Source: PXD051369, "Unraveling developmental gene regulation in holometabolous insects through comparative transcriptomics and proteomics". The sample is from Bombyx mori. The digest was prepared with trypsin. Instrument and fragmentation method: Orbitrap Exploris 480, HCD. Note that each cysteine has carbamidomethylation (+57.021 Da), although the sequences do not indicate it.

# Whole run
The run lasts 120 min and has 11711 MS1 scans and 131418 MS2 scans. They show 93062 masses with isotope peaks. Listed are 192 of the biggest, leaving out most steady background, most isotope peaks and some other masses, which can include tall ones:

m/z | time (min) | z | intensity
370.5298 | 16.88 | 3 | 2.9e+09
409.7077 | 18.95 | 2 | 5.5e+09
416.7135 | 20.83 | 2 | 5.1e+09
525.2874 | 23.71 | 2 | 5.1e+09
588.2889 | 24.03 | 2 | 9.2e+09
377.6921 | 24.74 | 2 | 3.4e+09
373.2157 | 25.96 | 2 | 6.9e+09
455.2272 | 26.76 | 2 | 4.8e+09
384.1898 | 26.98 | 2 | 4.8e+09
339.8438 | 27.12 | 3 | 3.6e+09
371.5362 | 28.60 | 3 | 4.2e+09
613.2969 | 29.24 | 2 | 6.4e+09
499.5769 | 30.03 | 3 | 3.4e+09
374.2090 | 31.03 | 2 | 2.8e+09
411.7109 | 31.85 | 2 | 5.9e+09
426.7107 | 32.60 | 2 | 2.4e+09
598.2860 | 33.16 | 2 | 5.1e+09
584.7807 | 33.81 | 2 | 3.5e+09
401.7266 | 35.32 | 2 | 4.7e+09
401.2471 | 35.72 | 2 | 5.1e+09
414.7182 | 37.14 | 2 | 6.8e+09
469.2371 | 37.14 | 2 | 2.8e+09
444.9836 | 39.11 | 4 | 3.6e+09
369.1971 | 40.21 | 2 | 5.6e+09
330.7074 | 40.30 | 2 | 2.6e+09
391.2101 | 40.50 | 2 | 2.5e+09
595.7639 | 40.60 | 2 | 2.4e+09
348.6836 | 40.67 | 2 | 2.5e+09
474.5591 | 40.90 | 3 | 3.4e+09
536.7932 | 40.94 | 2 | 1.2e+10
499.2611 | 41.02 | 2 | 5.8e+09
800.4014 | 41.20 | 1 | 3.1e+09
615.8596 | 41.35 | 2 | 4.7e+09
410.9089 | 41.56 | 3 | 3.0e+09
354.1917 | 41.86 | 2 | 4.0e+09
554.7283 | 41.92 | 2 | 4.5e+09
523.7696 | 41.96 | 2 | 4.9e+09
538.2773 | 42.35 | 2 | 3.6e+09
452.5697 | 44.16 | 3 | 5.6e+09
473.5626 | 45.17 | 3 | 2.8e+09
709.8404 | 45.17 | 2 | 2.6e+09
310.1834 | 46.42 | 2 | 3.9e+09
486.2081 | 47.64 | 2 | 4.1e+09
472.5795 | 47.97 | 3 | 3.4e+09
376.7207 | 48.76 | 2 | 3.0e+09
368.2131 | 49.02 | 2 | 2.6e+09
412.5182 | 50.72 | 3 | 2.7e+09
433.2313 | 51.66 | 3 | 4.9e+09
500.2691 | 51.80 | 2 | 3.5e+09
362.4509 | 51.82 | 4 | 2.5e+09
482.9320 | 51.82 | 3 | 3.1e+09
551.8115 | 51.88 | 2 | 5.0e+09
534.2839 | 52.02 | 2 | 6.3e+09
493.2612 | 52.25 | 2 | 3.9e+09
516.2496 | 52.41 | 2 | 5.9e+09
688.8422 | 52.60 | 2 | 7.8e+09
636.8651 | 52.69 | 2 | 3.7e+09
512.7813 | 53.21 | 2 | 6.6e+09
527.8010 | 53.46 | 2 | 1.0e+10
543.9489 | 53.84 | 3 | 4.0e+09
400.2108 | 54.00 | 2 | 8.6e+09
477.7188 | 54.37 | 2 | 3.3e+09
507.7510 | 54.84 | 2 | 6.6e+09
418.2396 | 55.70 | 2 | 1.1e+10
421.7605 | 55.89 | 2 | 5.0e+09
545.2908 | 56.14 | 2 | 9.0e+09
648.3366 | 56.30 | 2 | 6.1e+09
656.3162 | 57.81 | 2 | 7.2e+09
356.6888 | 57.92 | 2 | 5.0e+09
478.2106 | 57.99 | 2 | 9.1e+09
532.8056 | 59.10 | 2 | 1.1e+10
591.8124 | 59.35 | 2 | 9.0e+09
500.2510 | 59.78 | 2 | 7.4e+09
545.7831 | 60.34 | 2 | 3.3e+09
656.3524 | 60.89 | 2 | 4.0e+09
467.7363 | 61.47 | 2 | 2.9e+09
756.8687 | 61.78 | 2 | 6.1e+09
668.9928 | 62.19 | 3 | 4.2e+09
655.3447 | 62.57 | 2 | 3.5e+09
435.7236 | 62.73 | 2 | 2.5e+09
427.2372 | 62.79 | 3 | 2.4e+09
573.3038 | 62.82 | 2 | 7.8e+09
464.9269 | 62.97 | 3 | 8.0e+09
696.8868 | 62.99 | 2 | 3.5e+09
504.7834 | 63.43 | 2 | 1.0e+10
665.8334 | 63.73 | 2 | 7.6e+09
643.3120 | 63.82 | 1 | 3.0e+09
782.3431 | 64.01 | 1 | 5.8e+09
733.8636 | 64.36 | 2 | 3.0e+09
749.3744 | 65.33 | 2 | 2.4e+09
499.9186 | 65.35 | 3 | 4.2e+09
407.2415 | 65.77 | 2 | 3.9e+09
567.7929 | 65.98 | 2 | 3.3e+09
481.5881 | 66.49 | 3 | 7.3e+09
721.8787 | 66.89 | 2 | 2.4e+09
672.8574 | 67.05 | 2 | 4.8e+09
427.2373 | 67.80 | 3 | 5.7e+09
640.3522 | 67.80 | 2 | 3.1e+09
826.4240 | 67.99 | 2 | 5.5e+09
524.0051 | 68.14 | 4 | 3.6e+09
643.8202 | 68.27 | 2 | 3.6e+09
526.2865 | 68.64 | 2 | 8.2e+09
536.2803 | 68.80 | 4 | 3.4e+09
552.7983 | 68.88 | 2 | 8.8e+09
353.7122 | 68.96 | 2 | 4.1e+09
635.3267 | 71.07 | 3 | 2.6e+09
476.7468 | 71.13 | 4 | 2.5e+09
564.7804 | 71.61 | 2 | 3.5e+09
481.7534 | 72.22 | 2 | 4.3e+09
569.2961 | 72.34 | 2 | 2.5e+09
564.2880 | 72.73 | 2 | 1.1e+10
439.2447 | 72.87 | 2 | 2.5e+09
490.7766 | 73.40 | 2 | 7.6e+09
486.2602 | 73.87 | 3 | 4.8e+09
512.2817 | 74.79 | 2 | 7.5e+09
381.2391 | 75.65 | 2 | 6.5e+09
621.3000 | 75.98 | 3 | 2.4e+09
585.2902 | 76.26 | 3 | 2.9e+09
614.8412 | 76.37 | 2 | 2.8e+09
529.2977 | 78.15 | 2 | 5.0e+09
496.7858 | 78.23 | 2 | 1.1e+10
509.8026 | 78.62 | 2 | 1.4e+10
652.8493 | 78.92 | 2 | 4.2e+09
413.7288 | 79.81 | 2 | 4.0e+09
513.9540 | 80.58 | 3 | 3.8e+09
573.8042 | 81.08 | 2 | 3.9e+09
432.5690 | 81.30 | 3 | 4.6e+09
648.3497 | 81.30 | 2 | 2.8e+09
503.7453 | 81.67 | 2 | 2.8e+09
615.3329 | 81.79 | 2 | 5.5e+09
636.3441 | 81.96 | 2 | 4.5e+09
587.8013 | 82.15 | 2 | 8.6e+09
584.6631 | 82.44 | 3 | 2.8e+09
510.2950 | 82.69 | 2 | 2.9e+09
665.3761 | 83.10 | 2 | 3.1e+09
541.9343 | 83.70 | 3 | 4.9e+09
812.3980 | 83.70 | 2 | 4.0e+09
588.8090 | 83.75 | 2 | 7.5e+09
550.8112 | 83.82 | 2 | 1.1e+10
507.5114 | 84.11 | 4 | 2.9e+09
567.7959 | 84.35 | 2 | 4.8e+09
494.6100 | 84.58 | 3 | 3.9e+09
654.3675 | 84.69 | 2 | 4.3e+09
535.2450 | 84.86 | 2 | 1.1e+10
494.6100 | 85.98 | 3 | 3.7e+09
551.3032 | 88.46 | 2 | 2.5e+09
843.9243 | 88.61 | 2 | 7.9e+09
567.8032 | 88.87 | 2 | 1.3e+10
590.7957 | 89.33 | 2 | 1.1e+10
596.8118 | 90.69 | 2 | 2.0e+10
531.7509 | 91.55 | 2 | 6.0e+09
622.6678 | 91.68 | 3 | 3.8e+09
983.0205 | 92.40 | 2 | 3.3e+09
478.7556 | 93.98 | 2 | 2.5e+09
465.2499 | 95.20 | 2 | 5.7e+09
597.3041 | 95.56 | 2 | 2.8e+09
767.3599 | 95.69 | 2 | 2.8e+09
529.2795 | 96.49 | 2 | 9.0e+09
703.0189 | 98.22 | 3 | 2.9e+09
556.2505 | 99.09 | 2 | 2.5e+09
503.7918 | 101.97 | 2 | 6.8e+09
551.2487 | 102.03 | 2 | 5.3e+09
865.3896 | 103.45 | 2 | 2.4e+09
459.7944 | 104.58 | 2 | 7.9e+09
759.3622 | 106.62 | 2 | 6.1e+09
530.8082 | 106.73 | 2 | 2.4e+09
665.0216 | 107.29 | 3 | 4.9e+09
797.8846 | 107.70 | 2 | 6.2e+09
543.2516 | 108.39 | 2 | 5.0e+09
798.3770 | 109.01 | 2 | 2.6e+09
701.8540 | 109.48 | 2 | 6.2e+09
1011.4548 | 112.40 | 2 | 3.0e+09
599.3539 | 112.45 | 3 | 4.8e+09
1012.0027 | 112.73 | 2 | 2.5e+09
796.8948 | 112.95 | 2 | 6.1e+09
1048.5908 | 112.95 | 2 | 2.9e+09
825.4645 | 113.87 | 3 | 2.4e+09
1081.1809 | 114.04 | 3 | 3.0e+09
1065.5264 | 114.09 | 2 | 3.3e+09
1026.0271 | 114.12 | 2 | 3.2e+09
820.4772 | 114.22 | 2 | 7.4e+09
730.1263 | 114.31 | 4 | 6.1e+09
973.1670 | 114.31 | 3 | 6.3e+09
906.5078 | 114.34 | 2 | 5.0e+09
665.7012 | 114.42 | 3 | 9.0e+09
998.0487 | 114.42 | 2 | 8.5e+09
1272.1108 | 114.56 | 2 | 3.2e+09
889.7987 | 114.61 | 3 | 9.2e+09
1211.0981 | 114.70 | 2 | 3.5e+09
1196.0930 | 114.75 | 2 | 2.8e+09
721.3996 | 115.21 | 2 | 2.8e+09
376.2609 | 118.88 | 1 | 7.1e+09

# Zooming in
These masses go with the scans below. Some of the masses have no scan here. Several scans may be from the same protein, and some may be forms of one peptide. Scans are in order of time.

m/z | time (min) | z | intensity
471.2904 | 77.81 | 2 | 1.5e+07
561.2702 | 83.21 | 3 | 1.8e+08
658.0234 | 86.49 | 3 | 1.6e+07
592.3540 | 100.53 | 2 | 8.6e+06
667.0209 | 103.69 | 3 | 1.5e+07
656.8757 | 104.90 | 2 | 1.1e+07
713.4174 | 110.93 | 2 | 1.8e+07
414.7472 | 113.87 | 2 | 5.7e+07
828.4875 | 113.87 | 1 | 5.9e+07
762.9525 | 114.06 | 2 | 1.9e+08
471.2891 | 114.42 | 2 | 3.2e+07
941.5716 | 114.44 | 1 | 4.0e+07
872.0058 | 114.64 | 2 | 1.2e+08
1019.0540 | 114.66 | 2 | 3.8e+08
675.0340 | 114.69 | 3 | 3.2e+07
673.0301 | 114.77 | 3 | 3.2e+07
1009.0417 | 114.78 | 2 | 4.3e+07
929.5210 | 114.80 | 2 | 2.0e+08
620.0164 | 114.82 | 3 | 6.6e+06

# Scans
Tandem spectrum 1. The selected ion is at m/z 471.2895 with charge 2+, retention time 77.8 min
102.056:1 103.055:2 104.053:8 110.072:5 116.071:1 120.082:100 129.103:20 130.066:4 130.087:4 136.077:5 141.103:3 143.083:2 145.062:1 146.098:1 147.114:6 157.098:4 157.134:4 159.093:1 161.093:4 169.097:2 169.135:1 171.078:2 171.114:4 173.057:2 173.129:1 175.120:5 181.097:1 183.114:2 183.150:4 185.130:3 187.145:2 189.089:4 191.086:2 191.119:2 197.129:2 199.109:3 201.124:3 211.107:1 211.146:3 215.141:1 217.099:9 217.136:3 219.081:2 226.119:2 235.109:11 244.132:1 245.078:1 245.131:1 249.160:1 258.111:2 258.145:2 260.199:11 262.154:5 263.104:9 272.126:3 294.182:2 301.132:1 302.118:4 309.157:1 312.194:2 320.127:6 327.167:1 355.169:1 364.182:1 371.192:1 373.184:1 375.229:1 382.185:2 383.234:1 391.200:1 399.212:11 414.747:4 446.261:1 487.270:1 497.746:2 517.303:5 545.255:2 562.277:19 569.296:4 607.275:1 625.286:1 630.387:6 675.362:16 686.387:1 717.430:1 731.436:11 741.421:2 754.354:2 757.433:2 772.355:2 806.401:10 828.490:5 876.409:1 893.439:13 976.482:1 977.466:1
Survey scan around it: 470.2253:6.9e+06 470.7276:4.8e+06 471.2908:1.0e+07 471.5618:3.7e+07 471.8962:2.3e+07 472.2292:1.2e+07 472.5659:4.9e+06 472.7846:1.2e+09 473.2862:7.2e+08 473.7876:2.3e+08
Peptide: LPTLAADLK
Match probability: 90%
Peaks accounted for: y1-18 = 129.103 | y1-17 = 130.087 | y1 = 147.114 | a2 = 183.150 | b2 = 211.146 | y2 = 260.199 | b3-18 = 294.182 | b3 = 312.194 | y3 = 375.229 | y8^2+ = 414.747 | y4 = 446.261 | y5 = 517.303 | y6 = 630.387 | y7 = 731.436 | y8 = 828.490

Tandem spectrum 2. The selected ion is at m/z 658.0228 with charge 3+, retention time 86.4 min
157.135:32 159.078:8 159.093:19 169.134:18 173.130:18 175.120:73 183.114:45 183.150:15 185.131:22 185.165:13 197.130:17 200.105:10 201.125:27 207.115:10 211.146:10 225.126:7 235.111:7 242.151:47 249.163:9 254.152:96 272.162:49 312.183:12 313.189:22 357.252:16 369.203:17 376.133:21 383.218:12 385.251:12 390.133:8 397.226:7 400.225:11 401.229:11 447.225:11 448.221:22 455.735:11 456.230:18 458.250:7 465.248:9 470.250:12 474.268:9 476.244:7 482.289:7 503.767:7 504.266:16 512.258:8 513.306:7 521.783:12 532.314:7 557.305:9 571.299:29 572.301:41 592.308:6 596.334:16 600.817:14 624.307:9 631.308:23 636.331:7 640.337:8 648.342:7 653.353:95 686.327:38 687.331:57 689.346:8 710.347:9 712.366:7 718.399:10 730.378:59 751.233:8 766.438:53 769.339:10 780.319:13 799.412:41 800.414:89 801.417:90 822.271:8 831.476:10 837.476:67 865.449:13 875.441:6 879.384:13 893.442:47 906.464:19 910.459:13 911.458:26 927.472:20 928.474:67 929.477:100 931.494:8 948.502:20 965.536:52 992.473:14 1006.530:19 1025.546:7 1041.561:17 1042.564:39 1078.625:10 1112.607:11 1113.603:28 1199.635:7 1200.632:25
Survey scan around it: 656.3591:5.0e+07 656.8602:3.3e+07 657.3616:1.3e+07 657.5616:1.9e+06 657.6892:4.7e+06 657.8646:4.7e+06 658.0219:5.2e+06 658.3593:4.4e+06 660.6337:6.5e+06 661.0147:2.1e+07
Peptide: DSTKAQVYIQAIGNLGHR isolated at M+1
Match probability: 99%
Peaks accounted for: y1 = 175.120 | internal AIG = 242.151 | y2 = 312.183 | internal IQA = 313.189 | y3 = 369.203 | b8^2+ = 447.225 | y4 = 482.289 | b9^2+ = 503.767 | b9^2+ M+1 = 504.266 | y5 = 596.334 | b6 = 631.308 | y6-17 = 636.331 | y6 = 653.353 | b7-18 = 712.366 | b7 = 730.378 | y7 = 766.438 | y8 = 837.476 | a8 = 865.449 | b8-18 = 875.441 | b8 = 893.442 | y9-17 = 948.502 | y9 = 965.536 | b9 = 1006.530 | y10 = 1078.625

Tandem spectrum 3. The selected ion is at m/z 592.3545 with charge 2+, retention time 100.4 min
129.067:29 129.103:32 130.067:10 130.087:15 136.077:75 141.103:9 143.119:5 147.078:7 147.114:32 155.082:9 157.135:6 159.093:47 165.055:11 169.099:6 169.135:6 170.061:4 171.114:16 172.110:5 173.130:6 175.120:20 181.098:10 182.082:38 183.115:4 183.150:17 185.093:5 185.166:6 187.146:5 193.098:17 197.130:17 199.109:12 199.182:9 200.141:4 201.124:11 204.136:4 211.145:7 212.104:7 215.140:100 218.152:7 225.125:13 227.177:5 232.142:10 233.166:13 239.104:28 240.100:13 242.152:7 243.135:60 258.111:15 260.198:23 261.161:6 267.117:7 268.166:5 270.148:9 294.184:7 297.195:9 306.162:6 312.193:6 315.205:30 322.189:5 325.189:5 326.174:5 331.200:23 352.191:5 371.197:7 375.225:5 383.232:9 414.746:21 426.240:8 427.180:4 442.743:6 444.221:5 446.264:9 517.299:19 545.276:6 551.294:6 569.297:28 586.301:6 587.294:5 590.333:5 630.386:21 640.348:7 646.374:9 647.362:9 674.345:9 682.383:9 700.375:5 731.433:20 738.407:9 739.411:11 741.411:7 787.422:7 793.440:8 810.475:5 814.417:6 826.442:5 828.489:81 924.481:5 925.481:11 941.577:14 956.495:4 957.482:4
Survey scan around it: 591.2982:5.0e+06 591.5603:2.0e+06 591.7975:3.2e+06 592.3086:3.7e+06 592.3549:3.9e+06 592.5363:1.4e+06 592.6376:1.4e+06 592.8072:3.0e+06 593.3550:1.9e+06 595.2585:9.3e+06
Against scan 1, this peptide measures about 242.13 Da heavier. The peaks in common include scan 1's y2, y3, y4, y5, y6, y7, y8 and y8^2+.
Peptide: EILPTLAADLK
Match probability: 99%
Peaks accounted for: y1-18 = 129.103 | y1-17 = 130.087 | y1 = 147.114 | a2 = 215.140 | b2-18 = 225.125 | b2 = 243.135 | internal AAD = 258.111 | y2 = 260.198 | internal LPT-18 = 294.184 | internal LPT = 312.193 | internal LAAD = 371.197 | y3 = 375.225 | internal PTLA = 383.232 | y8^2+ = 414.746 | y4 = 446.264 | y5 = 517.299 | internal PTLAAD = 569.297 | y6 = 630.386 | y7 = 731.433 | y8-18 = 810.475 | y8 = 828.489 | y9 = 941.577

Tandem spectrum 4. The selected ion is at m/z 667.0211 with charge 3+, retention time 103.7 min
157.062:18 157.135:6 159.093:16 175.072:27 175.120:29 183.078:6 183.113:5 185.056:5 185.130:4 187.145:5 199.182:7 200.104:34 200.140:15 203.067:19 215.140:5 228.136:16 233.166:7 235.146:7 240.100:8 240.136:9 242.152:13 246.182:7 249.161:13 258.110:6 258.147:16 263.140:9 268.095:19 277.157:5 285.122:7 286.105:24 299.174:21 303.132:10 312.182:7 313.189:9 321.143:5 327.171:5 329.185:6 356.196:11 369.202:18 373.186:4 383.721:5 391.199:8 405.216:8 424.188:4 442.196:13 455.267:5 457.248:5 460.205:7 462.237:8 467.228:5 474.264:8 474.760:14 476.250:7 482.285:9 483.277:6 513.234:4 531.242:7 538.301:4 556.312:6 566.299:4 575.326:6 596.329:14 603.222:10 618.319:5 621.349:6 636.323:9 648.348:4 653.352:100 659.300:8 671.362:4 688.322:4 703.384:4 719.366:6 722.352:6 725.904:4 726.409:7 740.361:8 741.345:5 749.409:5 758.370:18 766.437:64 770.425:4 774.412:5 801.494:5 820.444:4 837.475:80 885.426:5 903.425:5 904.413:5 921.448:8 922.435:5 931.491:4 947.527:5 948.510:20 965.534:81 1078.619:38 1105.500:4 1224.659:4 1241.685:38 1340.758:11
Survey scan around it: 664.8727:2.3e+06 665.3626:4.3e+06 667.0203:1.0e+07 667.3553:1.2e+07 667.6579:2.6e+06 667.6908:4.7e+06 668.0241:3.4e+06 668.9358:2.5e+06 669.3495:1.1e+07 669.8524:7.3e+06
Peptide: DSTK(fo)AQVYIQAIGNLGHR
Match probability: 90%
Peaks accounted for: internal AI-28 = 157.135 | a2 = 175.072 | y1 = 175.120 | b2-18 = 185.056 | internal AI = 185.130 | internal AQ = 200.104 | internal K(fo)A-28 = 200.140 | b2 = 203.067 | internal K(fo)A = 228.136 | internal VY-28 = 235.146 | internal TK(fo)-18 = 240.136 | internal IQ = 242.152 | internal YI-28 = 249.161 | internal TK(fo) = 258.147 | internal VY = 263.140 | internal YI = 277.157 | b3-18 = 286.105 | internal AQV = 299.174 | y2 = 312.182 | internal IQA = 313.189 | internal TK(fo)A = 329.185 | internal K(fo)AQ = 356.196 | y3 = 369.202 | y7^2+ = 383.721 | internal QVY = 391.199 | internal YIQ = 405.216 | b4-18 = 442.196 | internal K(fo)AQV = 455.267 | b4 = 460.205 | internal AQVY = 462.237 | y9-17^2+ = 474.760 | internal YIQA = 476.250 | y4 = 482.285 | y9^2+ = 483.277 | b5-18 = 513.234 | b5 = 531.242 | y5 = 596.329 | y11^2+ = 621.349 | y6-17 = 636.323 | y6 = 653.352 | b6 = 659.300 | b7-18 = 740.361 | b7-17 = 741.345 | y7-17 = 749.409 | b7 = 758.370 | y7 = 766.437 | y14^2+ = 770.425 | y8-17 = 820.444 | y8 = 837.475 | b8-18 = 903.425 | b8-17 = 904.413 | b8 = 921.448 | y9-17 = 948.510 | y9 = 965.534 | y10 = 1078.619 | y11-17 = 1224.659 | y11 = 1241.685 | y12 = 1340.758

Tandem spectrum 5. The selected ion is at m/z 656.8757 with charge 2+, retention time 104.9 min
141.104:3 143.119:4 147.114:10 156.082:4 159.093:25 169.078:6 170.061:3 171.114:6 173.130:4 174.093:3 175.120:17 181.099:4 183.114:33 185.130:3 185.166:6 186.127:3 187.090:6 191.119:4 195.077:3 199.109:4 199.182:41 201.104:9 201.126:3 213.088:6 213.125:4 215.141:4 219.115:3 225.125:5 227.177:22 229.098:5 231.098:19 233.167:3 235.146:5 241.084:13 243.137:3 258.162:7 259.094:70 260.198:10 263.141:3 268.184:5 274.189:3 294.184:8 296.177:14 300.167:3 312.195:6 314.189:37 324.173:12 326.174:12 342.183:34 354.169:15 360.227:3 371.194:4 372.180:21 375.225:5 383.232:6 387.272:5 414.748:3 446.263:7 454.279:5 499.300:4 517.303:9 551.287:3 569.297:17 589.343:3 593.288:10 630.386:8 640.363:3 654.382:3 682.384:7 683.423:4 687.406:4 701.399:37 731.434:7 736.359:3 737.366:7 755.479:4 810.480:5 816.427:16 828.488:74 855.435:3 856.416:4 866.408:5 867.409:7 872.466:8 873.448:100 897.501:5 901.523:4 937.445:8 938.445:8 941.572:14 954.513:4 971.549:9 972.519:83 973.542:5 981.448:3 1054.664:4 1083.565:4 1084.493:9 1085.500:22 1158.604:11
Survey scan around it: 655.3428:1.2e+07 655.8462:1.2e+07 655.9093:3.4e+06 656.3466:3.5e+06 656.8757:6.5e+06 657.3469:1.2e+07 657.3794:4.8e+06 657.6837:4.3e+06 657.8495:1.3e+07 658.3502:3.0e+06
Against scan 3, the neutral mass is about 129.04 Da heavier. Recurring here: that scan's y3, y4, y5, y6, y7, y8, y8^2+ and y9. Shifted by that mass: scan 3's b2 to 372.180 (b3 here).
Peptide: EEILPTLAADLK
Match probability: 99%
Peaks accounted for: y1 = 147.114 | a2 = 231.098 | b2-18 = 241.084 | b2 = 259.094 | y2 = 260.198 | internal LPT-18 = 294.184 | internal LPT = 312.195 | b3-18 = 354.169 | internal LAAD = 371.194 | b3 = 372.180 | y3 = 375.225 | internal PTLA = 383.232 | y8^2+ = 414.748 | y4 = 446.263 | y5 = 517.303 | internal PTLAAD = 569.297 | y6 = 630.386 | y7 = 731.434 | y8-18 = 810.480 | y8 = 828.488 | y9 = 941.572 | y10 = 1054.664

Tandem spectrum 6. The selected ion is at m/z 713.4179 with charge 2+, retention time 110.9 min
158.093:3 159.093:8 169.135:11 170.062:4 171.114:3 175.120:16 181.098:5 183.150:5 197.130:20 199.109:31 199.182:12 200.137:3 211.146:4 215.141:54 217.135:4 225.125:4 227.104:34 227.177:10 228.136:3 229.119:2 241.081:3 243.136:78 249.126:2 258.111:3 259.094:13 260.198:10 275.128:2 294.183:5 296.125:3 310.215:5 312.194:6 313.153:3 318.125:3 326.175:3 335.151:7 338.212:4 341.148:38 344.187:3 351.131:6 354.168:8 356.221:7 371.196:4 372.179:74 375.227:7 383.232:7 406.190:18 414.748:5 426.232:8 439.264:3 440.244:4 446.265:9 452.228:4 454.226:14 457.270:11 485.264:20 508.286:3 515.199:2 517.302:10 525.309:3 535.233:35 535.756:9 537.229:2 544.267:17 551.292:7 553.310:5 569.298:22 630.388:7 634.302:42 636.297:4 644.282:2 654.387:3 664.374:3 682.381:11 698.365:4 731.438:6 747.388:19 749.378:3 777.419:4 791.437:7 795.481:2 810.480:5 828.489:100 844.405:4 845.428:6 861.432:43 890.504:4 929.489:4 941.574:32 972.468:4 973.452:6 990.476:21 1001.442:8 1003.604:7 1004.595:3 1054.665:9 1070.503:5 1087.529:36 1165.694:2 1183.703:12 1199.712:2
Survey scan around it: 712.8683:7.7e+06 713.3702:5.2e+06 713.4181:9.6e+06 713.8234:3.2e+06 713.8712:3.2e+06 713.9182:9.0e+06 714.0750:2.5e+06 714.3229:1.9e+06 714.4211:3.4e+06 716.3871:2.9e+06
Relative to scan 5, the neutral mass is about 113.08 Da heavier. The peaks in common include scan 5's y4, y5, y6, y7, y8, y8^2+, y9 and y10. Shifted by that mass: that scan's b2 to 372.179 (b3 here), b3 to 485.264 (b4 here).
Peptide: LEEILPTLAADLK
Match probability: 99%
Peaks accounted for: a2 = 215.141 | b2-18 = 225.125 | b2 = 243.136 | internal AAD = 258.111 | y2 = 260.198 | internal LPT-18 = 294.183 | internal LPT = 312.194 | internal EIL-18 = 338.212 | a3 = 344.187 | b3-18 = 354.168 | internal EIL = 356.221 | internal LAAD = 371.196 | b3 = 372.179 | y3 = 375.227 | internal PTLA = 383.232 | y8^2+ = 414.748 | y4 = 446.265 | a4 = 457.270 | b4 = 485.264 | y5 = 517.302 | internal PTLAAD = 569.298 | y6 = 630.388 | y7 = 731.438 | y8-18 = 810.480 | y8 = 828.489 | y9 = 941.574 | y10 = 1054.665 | y11-18 = 1165.694 | y11 = 1183.703

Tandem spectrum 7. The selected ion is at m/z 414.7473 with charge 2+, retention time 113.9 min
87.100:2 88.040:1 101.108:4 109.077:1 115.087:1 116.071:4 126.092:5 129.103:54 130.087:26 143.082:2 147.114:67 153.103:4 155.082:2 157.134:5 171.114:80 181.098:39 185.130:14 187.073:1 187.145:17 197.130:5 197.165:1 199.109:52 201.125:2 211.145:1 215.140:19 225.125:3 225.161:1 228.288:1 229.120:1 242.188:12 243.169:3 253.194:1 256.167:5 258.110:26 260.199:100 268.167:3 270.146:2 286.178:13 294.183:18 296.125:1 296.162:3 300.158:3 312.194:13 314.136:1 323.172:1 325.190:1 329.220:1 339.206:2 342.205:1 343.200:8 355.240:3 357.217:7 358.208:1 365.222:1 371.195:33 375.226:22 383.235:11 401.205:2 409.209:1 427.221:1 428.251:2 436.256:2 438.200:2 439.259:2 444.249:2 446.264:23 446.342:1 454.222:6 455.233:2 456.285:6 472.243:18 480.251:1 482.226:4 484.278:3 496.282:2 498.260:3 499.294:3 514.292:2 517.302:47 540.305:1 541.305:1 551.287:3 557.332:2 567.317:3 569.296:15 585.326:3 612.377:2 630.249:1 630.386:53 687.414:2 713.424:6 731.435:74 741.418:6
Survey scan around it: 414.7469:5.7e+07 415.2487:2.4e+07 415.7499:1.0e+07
Relative to scan 1, the neutral mass is about 113.08 Da lighter. Recurring here: that scan's y1, y2, y3, y4, y5, y6 and y7. Shifted by that mass: that scan's b3 to 199.109 (b2 here).
Peptide: PTLAADLK
Match probability: 99%
Peaks accounted for: Imm-D = 88.040 | Imm-K = 101.108 | internal AA-28 = 115.087 | y1-18 = 129.103 | y1-17 = 130.087 | internal AA = 143.082 | y1 = 147.114 | internal LA-28 = 157.134 | a2 = 171.114 | b2-18 = 181.098 | internal LA = 185.130 | internal AD = 187.073 | internal TL-28 = 187.145 | internal TL-18 = 197.130 | b2 = 199.109 | internal DL-28 = 201.125 | internal TL = 215.140 | internal DL = 229.120 | y2-18 = 242.188 | y2-17 = 243.169 | internal LAA = 256.167 | internal AAD = 258.110 | y2 = 260.199 | internal TLA-18 = 268.167 | internal TLA = 286.178 | b3-18 = 294.183 | internal ADL = 300.158 | b3 = 312.194 | y3-18 = 357.217 | b4-18 = 365.222 | internal LAAD = 371.195 | y3 = 375.226 | b4 = 383.235 | y4-18 = 428.251 | b5-18 = 436.256 | y4 = 446.264 | y5-18 = 499.294 | y5 = 517.302 | a6 = 541.305 | b6-18 = 551.287 | b6 = 569.296 | y6-18 = 612.377 | y6 = 630.386 | y7-18 = 713.424 | y7 = 731.435

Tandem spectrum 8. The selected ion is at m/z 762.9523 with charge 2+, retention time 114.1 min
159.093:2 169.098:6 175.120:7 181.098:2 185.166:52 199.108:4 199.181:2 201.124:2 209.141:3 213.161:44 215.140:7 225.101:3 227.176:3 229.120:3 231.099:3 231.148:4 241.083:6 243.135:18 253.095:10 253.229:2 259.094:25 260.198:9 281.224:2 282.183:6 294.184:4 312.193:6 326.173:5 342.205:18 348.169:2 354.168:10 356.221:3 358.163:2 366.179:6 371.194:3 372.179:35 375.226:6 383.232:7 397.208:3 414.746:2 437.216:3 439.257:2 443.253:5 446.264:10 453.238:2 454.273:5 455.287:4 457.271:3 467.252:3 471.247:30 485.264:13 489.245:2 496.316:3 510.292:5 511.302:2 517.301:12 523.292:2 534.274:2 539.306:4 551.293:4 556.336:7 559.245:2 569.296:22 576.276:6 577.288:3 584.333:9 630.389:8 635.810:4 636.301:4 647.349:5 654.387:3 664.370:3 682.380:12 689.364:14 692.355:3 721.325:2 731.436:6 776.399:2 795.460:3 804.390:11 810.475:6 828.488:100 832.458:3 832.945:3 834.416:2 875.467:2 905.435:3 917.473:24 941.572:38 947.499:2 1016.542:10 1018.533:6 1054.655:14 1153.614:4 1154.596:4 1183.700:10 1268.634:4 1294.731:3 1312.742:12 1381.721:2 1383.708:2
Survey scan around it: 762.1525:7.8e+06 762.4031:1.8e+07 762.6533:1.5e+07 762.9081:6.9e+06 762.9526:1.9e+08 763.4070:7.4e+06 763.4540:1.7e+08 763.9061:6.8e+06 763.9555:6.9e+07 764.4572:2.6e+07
Relative to scan 6, the neutral mass is about 99.07 Da heavier. Recurring here: that scan's y5, y6, y7, y8, y8^2+, y9, y10 and y11. Moved by the same mass: scan 6's b2 to 342.205 (b3 here), b3 to 471.247 (b4 here), b4 to 584.333 (b5 here).
Peptide: VLEEILPTLAADLK
Match probability: 99%
Peaks accounted for: internal PT-18 = 181.098 | a2 = 185.166 | internal PT = 199.108 | internal IL-28 = 199.181 | internal DL-28 = 201.124 | b2 = 213.161 | internal TL = 215.140 | internal IL = 227.176 | internal DL = 229.120 | internal EE-28 = 231.099 | internal EE-18 = 241.083 | internal LE = 243.135 | internal EE = 259.094 | y2 = 260.198 | internal LPT-18 = 294.184 | internal LPT = 312.193 | b3 = 342.205 | internal LEE-18 = 354.168 | internal EIL = 356.221 | internal LAAD = 371.194 | internal LEE = 372.179 | y3 = 375.226 | internal PTLA = 383.232 | y8^2+ = 414.746 | a4 = 443.253 | y4 = 446.264 | b4-18 = 453.238 | b4 = 471.247 | internal LEEI = 485.264 | y5 = 517.301 | a5 = 556.336 | internal PTLAAD = 569.296 | b5 = 584.333 | y6 = 630.389 | y7 = 731.436 | y8-18 = 810.475 | y8 = 828.488 | y9 = 941.572 | y10 = 1054.655 | y11 = 1183.700 | y12-18 = 1294.731 | y12 = 1312.742

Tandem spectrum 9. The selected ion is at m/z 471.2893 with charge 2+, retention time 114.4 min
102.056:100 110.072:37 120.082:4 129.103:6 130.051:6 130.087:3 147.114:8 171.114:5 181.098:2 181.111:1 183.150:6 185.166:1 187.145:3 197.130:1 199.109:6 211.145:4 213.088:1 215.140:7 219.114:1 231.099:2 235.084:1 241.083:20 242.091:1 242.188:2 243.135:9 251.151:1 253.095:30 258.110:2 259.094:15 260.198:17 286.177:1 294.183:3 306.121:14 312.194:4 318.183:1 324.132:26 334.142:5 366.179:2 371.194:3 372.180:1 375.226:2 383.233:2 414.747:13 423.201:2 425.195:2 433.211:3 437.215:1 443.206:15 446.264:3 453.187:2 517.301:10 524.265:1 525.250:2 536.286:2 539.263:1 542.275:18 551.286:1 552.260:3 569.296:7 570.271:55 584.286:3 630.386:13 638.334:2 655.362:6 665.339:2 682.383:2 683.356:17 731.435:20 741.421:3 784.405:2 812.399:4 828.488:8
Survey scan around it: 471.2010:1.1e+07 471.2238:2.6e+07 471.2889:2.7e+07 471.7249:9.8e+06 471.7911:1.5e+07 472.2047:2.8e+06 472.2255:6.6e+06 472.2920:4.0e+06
The same precursor as scan 1, but 37 min later. The peaks in common include scan 1's y2, y3, y4, y5, y6, y7, y8 and y8^2+.
Peptide: LPTLAADLK
Match probability: 99%
Peaks accounted for: y1-18 = 129.103 | y1-17 = 130.087 | y1 = 147.114 | a2 = 183.150 | b2 = 211.145 | y2-18 = 242.188 | y2 = 260.198 | b3-18 = 294.183 | b3 = 312.194 | y3 = 375.226 | y8^2+ = 414.747 | y4 = 446.264 | y5 = 517.301 | y6 = 630.386 | b7 = 682.383 | y7 = 731.435 | y8 = 828.488

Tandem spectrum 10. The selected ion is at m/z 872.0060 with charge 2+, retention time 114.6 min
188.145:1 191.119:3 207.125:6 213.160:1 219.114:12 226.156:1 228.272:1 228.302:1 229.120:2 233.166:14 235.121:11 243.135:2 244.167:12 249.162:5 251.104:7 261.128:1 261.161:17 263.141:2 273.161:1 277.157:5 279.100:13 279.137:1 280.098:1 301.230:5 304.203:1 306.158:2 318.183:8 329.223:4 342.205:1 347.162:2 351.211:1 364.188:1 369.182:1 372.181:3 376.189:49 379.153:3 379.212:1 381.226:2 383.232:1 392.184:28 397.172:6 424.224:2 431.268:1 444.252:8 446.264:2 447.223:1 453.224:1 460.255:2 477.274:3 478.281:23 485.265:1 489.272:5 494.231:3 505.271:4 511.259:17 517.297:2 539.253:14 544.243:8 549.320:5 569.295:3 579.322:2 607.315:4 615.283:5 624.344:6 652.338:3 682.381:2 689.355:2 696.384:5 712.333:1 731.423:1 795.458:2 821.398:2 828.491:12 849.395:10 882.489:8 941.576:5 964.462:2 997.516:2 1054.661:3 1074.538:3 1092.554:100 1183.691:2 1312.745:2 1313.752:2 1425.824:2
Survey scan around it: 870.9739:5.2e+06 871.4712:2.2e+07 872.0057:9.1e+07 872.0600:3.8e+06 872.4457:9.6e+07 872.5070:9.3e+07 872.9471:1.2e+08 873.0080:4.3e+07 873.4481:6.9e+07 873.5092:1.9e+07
Against scan 8, this peptide measures about 218.11 Da heavier. Recurring here: scan 8's y4, y5, y7, y8, y9, y10, y11 and y12. Shifted by that mass: scan 8's b2 to 431.268 (b4 here), b4 to 689.355 (b6 here).
Peptide: AFVLEEILPTLAADLK
Match probability: 90%
Peaks accounted for: a2 = 191.119 | b2 = 219.114 | b3 = 318.183 | b4 = 431.268 | y4 = 446.264 | y5 = 517.297 | b6 = 689.355 | y7 = 731.423 | y8 = 828.491 | y9 = 941.576 | y10 = 1054.661 | y11 = 1183.691 | y12 = 1312.745 | y12 M+1 = 1313.752 | y13 = 1425.824

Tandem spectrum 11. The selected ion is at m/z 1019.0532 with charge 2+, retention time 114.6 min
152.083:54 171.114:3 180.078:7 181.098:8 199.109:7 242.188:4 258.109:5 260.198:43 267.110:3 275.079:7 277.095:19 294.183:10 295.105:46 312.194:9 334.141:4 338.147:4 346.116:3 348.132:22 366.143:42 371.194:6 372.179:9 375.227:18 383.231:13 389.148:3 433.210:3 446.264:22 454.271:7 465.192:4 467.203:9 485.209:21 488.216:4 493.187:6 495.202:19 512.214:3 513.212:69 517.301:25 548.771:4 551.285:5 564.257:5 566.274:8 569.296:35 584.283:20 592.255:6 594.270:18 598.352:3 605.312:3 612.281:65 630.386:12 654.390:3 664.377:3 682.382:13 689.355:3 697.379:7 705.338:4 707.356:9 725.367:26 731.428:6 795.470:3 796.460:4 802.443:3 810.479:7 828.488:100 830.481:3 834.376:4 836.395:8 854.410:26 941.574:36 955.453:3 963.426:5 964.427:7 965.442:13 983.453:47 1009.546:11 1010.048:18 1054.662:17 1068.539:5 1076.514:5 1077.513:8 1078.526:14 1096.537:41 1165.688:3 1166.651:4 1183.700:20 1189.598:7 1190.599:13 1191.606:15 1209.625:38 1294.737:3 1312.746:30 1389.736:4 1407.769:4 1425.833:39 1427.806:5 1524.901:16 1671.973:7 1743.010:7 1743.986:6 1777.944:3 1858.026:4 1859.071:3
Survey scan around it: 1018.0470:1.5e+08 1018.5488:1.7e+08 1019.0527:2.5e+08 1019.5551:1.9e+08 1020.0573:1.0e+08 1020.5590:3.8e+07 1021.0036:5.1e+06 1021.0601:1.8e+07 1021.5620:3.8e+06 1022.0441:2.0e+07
Compared with scan 10, this peptide measures about 294.09 Da heavier. The two peak together, so the shorter may have broken off the longer in the ion source. Shared peaks include scan 10's y5, y7, y8, y9, y10, y11, y12 and y13. Shifted by that mass: that scan's b2 to 513.212 (b4 here), b3 to 612.281 (b5 here), b4 to 725.367 (b6 here), b6 to 983.453 (b8 here).
Peptide: (ac)-HDAFVLEEILPTLAADLK
Match probability: 90%
Peaks accounted for: a1 = 152.083 | internal PT-28 = 171.114 | b1 = 180.078 | internal PT-18 = 181.098 | internal PT = 199.109 | y2-18 = 242.188 | internal AAD = 258.109 | y2 = 260.198 | a2 = 267.110 | b2-18 = 277.095 | internal LPT-18 = 294.183 | b2 = 295.105 | internal LPT = 312.194 | internal DAF = 334.141 | a3 = 338.147 | b3-18 = 348.132 | b3 = 366.143 | internal LAAD = 371.194 | internal LEE = 372.179 | y3 = 375.227 | internal PTLA = 383.231 | internal DAFV = 433.210 | y4 = 446.264 | internal PTLAA = 454.271 | b4-18 = 495.202 | b4 = 513.212 | y5 = 517.301 | b9^2+ = 548.771 | internal PTLAAD = 569.296 | a5 = 584.283 | b5-18 = 594.270 | b10^2+ = 605.312 | b5 = 612.281 | y6 = 630.386 | b6-18 = 707.356 | b6 = 725.367 | y7 = 731.428 | y8-18 = 810.479 | y8 = 828.488 | b7-18 = 836.395 | b7 = 854.410 | y9 = 941.574 | a8 = 955.453 | b8-18 = 965.442 | b8 = 983.453 | p-18^2+ = 1010.048 | y10 = 1054.662 | a9 = 1068.539 | b9-18 = 1078.526 | b9 = 1096.537 | y11-18 = 1165.688 | y11 = 1183.700 | b10-18 = 1191.606 | b10 = 1209.625 | y12-18 = 1294.737 | y12 = 1312.746 | y13 = 1425.833 | y14 = 1524.901 | y15 = 1671.973 | y16 = 1743.010 | y17 = 1858.026

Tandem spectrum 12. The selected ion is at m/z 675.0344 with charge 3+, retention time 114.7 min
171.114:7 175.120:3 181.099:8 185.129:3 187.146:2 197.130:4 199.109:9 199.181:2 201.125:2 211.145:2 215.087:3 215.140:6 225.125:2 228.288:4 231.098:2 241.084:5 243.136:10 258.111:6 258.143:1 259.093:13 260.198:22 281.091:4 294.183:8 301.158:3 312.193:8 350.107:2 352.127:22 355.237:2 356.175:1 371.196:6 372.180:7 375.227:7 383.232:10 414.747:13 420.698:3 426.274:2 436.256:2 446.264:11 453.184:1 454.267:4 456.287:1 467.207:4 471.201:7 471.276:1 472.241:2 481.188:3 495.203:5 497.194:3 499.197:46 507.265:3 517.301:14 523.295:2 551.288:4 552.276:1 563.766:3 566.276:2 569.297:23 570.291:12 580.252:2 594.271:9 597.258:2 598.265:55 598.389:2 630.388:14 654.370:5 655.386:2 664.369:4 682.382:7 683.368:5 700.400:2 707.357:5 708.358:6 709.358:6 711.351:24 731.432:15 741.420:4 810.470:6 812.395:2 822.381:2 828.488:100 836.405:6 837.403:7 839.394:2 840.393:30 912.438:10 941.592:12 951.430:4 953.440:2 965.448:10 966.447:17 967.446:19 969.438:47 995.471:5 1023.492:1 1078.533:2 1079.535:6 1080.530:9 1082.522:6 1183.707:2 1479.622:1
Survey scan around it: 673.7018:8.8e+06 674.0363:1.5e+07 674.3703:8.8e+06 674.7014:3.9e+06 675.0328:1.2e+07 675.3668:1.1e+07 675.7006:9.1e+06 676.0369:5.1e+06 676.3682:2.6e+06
Against scan 11, the neutral mass is about 14.01 Da lighter. The peaks in common include that scan's y2, y3, y4, y5, y6, y7, y8 and y11. Shifted by that mass: that scan's b2 to 281.091, b3 to 352.127, b4 to 499.197, b5 to 598.265, b6 to 711.351.
Peptide: (fo)-HDAFVLEEILPTLAADLK
Match probability: 90%
Peaks accounted for: internal PT-28 = 171.114 | internal PT-18 = 181.099 | internal LA = 185.129 | internal TL-28 = 187.146 | internal TL-18 = 197.130 | internal PT = 199.109 | internal LP = 211.145 | internal TL = 215.140 | internal LE-18 = 225.125 | internal EE-28 = 231.098 | internal EE-18 = 241.084 | internal LE = 243.136 | internal AAD = 258.111 | internal EE = 259.093 | y2 = 260.198 | b2 = 281.091 | internal LPT-18 = 294.183 | internal LPT = 312.193 | b3 = 352.127 | b6^2+ = 356.175 | internal LAAD = 371.196 | internal LEE = 372.180 | y3 = 375.227 | internal PTLA = 383.232 | y8^2+ = 414.747 | b7^2+ = 420.698 | y4 = 446.264 | internal PTLAA = 454.267 | a4 = 471.201 | b4-18 = 481.188 | b4 = 499.197 | y5 = 517.301 | internal PTLAAD = 569.297 | b5-18 = 580.252 | b5 = 598.265 | y6 = 630.388 | b6 = 711.351 | y7 = 731.432 | y8-18 = 810.470 | a7 = 812.395 | b7-18 = 822.381 | y8 = 828.488 | b7 = 840.393 | b8-18 = 951.430 | b8 = 969.438 | b9 = 1082.522 | y11 = 1183.707

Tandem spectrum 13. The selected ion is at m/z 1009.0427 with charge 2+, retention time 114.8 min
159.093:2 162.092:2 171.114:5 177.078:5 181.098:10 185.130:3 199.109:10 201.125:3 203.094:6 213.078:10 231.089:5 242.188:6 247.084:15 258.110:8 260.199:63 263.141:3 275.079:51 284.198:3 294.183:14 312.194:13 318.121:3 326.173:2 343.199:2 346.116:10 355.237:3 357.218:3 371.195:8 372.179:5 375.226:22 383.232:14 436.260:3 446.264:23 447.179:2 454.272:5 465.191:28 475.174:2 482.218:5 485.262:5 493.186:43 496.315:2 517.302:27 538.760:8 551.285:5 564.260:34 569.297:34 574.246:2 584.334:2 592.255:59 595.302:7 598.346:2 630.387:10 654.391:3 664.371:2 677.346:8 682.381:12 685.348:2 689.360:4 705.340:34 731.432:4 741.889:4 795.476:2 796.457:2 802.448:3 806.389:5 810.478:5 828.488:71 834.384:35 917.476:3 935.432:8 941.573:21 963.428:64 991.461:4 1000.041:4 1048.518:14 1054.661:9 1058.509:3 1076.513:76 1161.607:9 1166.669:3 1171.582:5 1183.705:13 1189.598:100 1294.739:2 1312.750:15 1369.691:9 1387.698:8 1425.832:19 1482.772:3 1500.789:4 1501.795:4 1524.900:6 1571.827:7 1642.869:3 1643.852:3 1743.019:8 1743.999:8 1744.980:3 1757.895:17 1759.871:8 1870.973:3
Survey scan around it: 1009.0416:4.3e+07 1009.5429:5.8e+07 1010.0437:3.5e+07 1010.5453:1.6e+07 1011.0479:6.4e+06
Against scan 12, the neutral mass is about 6.01 Da lighter. The peaks in common include scan 12's y2, y3, y4, y5, y6, y7, y8 and y11. Shifted by that mass: scan 12's b2 to 275.079, b3 to 346.116, b4 to 493.186, b5 to 592.255, b6 to 705.340.
Peptide: HDAFVLEEILPTLAADLK with a sodium ion in place of a proton (+21.982 Da); the site is not settled
Match probability: 90%
Peaks accounted for: internal PT-28 = 171.114 | internal PT-18 = 181.098 | internal LA = 185.130 | internal PT = 199.109 | y2-18 = 242.188 | a2 = 247.084 | internal AAD = 258.110 | y2 = 260.199 | b2 = 275.079 | internal LPT-18 = 294.183 | internal LPT = 312.194 | a3 = 318.121 | b3 = 346.116 | y3-18 = 357.218 | internal LAAD = 371.195 | internal LEE = 372.179 | y3 = 375.226 | internal PTLA = 383.232 | y4 = 446.264 | internal PTLAA = 454.272 | a4 = 465.191 | b4-18 = 475.174 | internal LEEI = 485.262 | b4 = 493.186 | y5 = 517.302 | b9^2+ = 538.760 | a5 = 564.260 | internal PTLAAD = 569.297 | b5-18 = 574.246 | b5 = 592.255 | b10^2+ = 595.302 | y6 = 630.387 | a6 = 677.346 | b12-18^2+ = 685.348 | b6 = 705.340 | y7 = 731.432 | b13-18^2+ = 741.889 | a7 = 806.389 | y8-18 = 810.478 | y8 = 828.488 | b7 = 834.384 | a8 = 935.432 | y9 = 941.573 | b8 = 963.428 | p-18^2+ = 1000.041 | a9 = 1048.518 | y10 = 1054.661 | b9-18 = 1058.509 | b9 = 1076.513 | a10 = 1161.607 | y11-17 = 1166.669 | b10-18 = 1171.582 | y11 = 1183.705 | b10 = 1189.598 | y12-18 = 1294.739 | y12 = 1312.750 | b12-18 = 1369.691 | b12 = 1387.698 | y13 = 1425.832 | b13-18 = 1482.772 | b13 = 1500.789 | b13 M+1 = 1501.795 | y14 = 1524.900 | b14 = 1571.827 | b15 = 1642.869 | y16 = 1743.019 | b16 = 1757.895 | b17 = 1870.973

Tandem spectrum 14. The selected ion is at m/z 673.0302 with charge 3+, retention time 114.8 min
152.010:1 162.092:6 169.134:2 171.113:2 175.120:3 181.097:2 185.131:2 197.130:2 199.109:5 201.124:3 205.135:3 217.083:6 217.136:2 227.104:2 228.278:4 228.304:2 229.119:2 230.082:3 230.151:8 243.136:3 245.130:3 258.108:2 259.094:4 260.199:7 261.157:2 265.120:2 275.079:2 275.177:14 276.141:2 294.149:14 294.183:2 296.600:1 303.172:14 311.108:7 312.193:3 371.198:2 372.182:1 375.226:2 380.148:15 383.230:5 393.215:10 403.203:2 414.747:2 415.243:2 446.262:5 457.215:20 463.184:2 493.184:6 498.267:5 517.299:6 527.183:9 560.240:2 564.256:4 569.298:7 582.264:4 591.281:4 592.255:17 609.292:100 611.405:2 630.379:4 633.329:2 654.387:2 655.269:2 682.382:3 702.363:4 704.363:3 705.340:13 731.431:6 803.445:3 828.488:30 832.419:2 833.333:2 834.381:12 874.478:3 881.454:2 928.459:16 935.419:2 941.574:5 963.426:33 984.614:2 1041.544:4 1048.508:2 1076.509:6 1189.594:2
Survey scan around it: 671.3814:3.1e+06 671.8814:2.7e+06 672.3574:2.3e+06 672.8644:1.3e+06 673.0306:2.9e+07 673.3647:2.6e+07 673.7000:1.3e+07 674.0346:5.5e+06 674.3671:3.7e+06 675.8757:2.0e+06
The same neutral mass as scan 13, in a different charge state and at about the same time. The peaks in common include scan 13's y2, y3, y4, y5, y6, y7, y8 and y9.
Peptide: HDAFVLEEILPTLAADLK with a sodium ion in place of a proton (+21.982 Da) (unlocalised)
Match probability: 90%
Peaks accounted for: internal AAD = 258.108 | y2 = 260.199 | b2 = 275.079 | internal LPT-18 = 294.183 | internal LPT = 312.193 | internal LAAD = 371.198 | internal LEE = 372.182 | y3 = 375.226 | internal PTLA = 383.230 | y8^2+ = 414.747 | y4 = 446.262 | b4 = 493.184 | y5 = 517.299 | a5 = 564.256 | internal PTLAAD = 569.298 | b5 = 592.255 | y6 = 630.379 | b6 = 705.340 | y7 = 731.431 | y8 = 828.488 | b7 = 834.381 | y9 = 941.574 | b8 = 963.426 | a9 = 1048.508 | b9 = 1076.509 | b10 = 1189.594

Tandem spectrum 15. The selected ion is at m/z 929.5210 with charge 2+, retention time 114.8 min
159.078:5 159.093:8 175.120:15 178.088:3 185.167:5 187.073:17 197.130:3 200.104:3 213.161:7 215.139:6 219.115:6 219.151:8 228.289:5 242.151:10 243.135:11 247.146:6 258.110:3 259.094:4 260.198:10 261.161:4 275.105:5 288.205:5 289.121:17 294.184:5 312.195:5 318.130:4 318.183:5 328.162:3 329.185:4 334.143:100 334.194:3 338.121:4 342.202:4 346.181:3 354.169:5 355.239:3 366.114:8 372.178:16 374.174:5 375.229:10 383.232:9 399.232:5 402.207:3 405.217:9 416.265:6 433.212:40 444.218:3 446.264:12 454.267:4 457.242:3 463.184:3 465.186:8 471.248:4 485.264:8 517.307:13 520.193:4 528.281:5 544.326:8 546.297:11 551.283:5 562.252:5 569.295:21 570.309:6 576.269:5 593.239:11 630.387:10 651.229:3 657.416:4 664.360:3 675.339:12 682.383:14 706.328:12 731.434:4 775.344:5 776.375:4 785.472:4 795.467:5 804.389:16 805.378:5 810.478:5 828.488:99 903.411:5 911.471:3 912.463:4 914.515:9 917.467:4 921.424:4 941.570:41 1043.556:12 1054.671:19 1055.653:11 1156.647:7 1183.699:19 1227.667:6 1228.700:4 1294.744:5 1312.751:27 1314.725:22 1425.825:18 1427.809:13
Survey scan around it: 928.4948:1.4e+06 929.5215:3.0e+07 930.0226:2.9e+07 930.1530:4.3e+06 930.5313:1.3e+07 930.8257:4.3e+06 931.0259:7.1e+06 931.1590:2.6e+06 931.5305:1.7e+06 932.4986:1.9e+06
Relative to scan 10, the neutral mass is about 115.03 Da heavier. Recurring here: that scan's y4, y5, y7, y8, y9, y11, y12 and y13. Moved by the same mass: that scan's b2 to 334.143 (b3 here), b3 to 433.212 (b4 here), b4 to 546.297 (b5 here), b6 to 804.389 (b7 here).
Peptide: DAFVLEEILPTLAADLK
Match probability: 99%
Peaks accounted for: a2 = 159.078 | internal VL-28 = 185.167 | b2 = 187.073 | internal TL-18 = 197.130 | internal VL = 213.161 | internal TL = 215.139 | internal AF = 219.115 | internal FV-28 = 219.151 | internal LE = 243.135 | internal FV = 247.146 | internal AAD = 258.110 | internal EE = 259.094 | y2 = 260.198 | internal LPT-18 = 294.184 | internal LPT = 312.195 | internal AFV = 318.183 | b3 = 334.143 | internal VLE = 342.202 | internal LEE-18 = 354.169 | internal LEE = 372.178 | y3 = 375.229 | internal PTLA = 383.232 | a4 = 405.217 | b4 = 433.212 | y4 = 446.264 | internal PTLAA = 454.267 | internal VLEE = 471.248 | internal LEEI = 485.264 | y5 = 517.307 | b5-18 = 528.281 | b5 = 546.297 | internal PTLAAD = 569.295 | y6 = 630.387 | b6 = 675.339 | y7 = 731.434 | b7 = 804.389 | y8-18 = 810.478 | y8 = 828.488 | b8 = 917.467 | y9 = 941.570 | y11 = 1183.699 | y12-18 = 1294.744 | y12 = 1312.751 | y13 = 1425.825

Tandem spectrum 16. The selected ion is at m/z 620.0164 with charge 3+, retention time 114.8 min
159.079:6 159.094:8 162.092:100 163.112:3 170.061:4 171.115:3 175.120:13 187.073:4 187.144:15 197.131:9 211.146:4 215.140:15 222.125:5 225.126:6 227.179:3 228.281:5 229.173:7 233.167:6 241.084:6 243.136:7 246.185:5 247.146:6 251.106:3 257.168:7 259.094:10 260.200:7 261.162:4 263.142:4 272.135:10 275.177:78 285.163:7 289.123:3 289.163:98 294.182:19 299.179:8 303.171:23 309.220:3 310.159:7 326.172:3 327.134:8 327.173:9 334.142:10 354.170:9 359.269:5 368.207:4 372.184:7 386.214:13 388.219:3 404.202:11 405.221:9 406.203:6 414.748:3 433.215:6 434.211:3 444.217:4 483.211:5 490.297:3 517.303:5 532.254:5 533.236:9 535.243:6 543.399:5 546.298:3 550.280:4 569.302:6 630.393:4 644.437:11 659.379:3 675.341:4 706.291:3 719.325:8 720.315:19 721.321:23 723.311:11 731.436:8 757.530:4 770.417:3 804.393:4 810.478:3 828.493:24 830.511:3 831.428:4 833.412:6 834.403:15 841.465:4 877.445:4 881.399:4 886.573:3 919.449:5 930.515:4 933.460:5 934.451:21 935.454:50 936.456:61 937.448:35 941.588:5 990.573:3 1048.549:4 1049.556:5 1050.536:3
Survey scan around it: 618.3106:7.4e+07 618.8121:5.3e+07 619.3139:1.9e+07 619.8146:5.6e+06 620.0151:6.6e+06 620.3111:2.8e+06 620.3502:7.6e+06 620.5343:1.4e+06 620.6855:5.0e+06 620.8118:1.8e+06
The same neutral mass as scan 15, at another charge and at about the same time. Shared peaks include that scan's b6, b7, y2, y5, y6, y7, y8 and y9.
Peptide: DAFVLEEILPTLAADLK
Match probability: 90%
Peaks accounted for: a2 = 159.079 | b2 = 187.073 | y2 = 260.200 | b3 = 334.142 | a4 = 405.221 | y8^2+ = 414.748 | b4 = 433.215 | y5 = 517.303 | b5 = 546.298 | y6 = 630.393 | b6 = 675.341 | y7 = 731.436 | b7 = 804.393 | y8-18 = 810.478 | y8 = 828.493 | y9 = 941.588

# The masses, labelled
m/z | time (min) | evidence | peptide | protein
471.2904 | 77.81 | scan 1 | LPTLAADLK | VG
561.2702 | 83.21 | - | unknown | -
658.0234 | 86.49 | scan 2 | DSTKAQVYIQAIGNLGHR isolated at M+1 | VG
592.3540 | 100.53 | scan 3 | EILPTLAADLK | VG
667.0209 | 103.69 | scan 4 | DSTK(fo)AQVYIQAIGNLGHR | VG
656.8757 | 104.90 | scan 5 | EEILPTLAADLK | VG
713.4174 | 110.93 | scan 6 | LEEILPTLAADLK | VG
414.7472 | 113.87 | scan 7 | PTLAADLK | VG
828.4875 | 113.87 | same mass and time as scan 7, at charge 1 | PTLAADLK | VG
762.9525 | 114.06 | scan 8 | VLEEILPTLAADLK | VG
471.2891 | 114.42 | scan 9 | LPTLAADLK | VG
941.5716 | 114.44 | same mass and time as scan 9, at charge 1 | LPTLAADLK | VG
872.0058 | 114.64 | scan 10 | AFVLEEILPTLAADLK | VG
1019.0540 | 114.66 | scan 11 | (ac)-HDAFVLEEILPTLAADLK | VG
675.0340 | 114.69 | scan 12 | (fo)-HDAFVLEEILPTLAADLK | VG
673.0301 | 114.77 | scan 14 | HDAFVLEEILPTLAADLK and a sodium ion in place of a proton (+21.982 Da), position not fixed by the fragments | VG
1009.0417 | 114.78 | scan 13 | HDAFVLEEILPTLAADLK with a sodium ion in place of a proton (+21.982 Da); the site is not settled | VG
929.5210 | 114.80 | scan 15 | DAFVLEEILPTLAADLK | VG
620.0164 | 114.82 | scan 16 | DAFVLEEILPTLAADLK | VG

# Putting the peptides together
- Scans 1, 2, 3, 4, 5, 6, 7, 8, 9, 10, 11, 12, 13, 14, 15 and 16: 10 peptides of Vitellogenin (VG, Q27309). These scans cover residues 606-623 and 630-647 of its 1782 residues.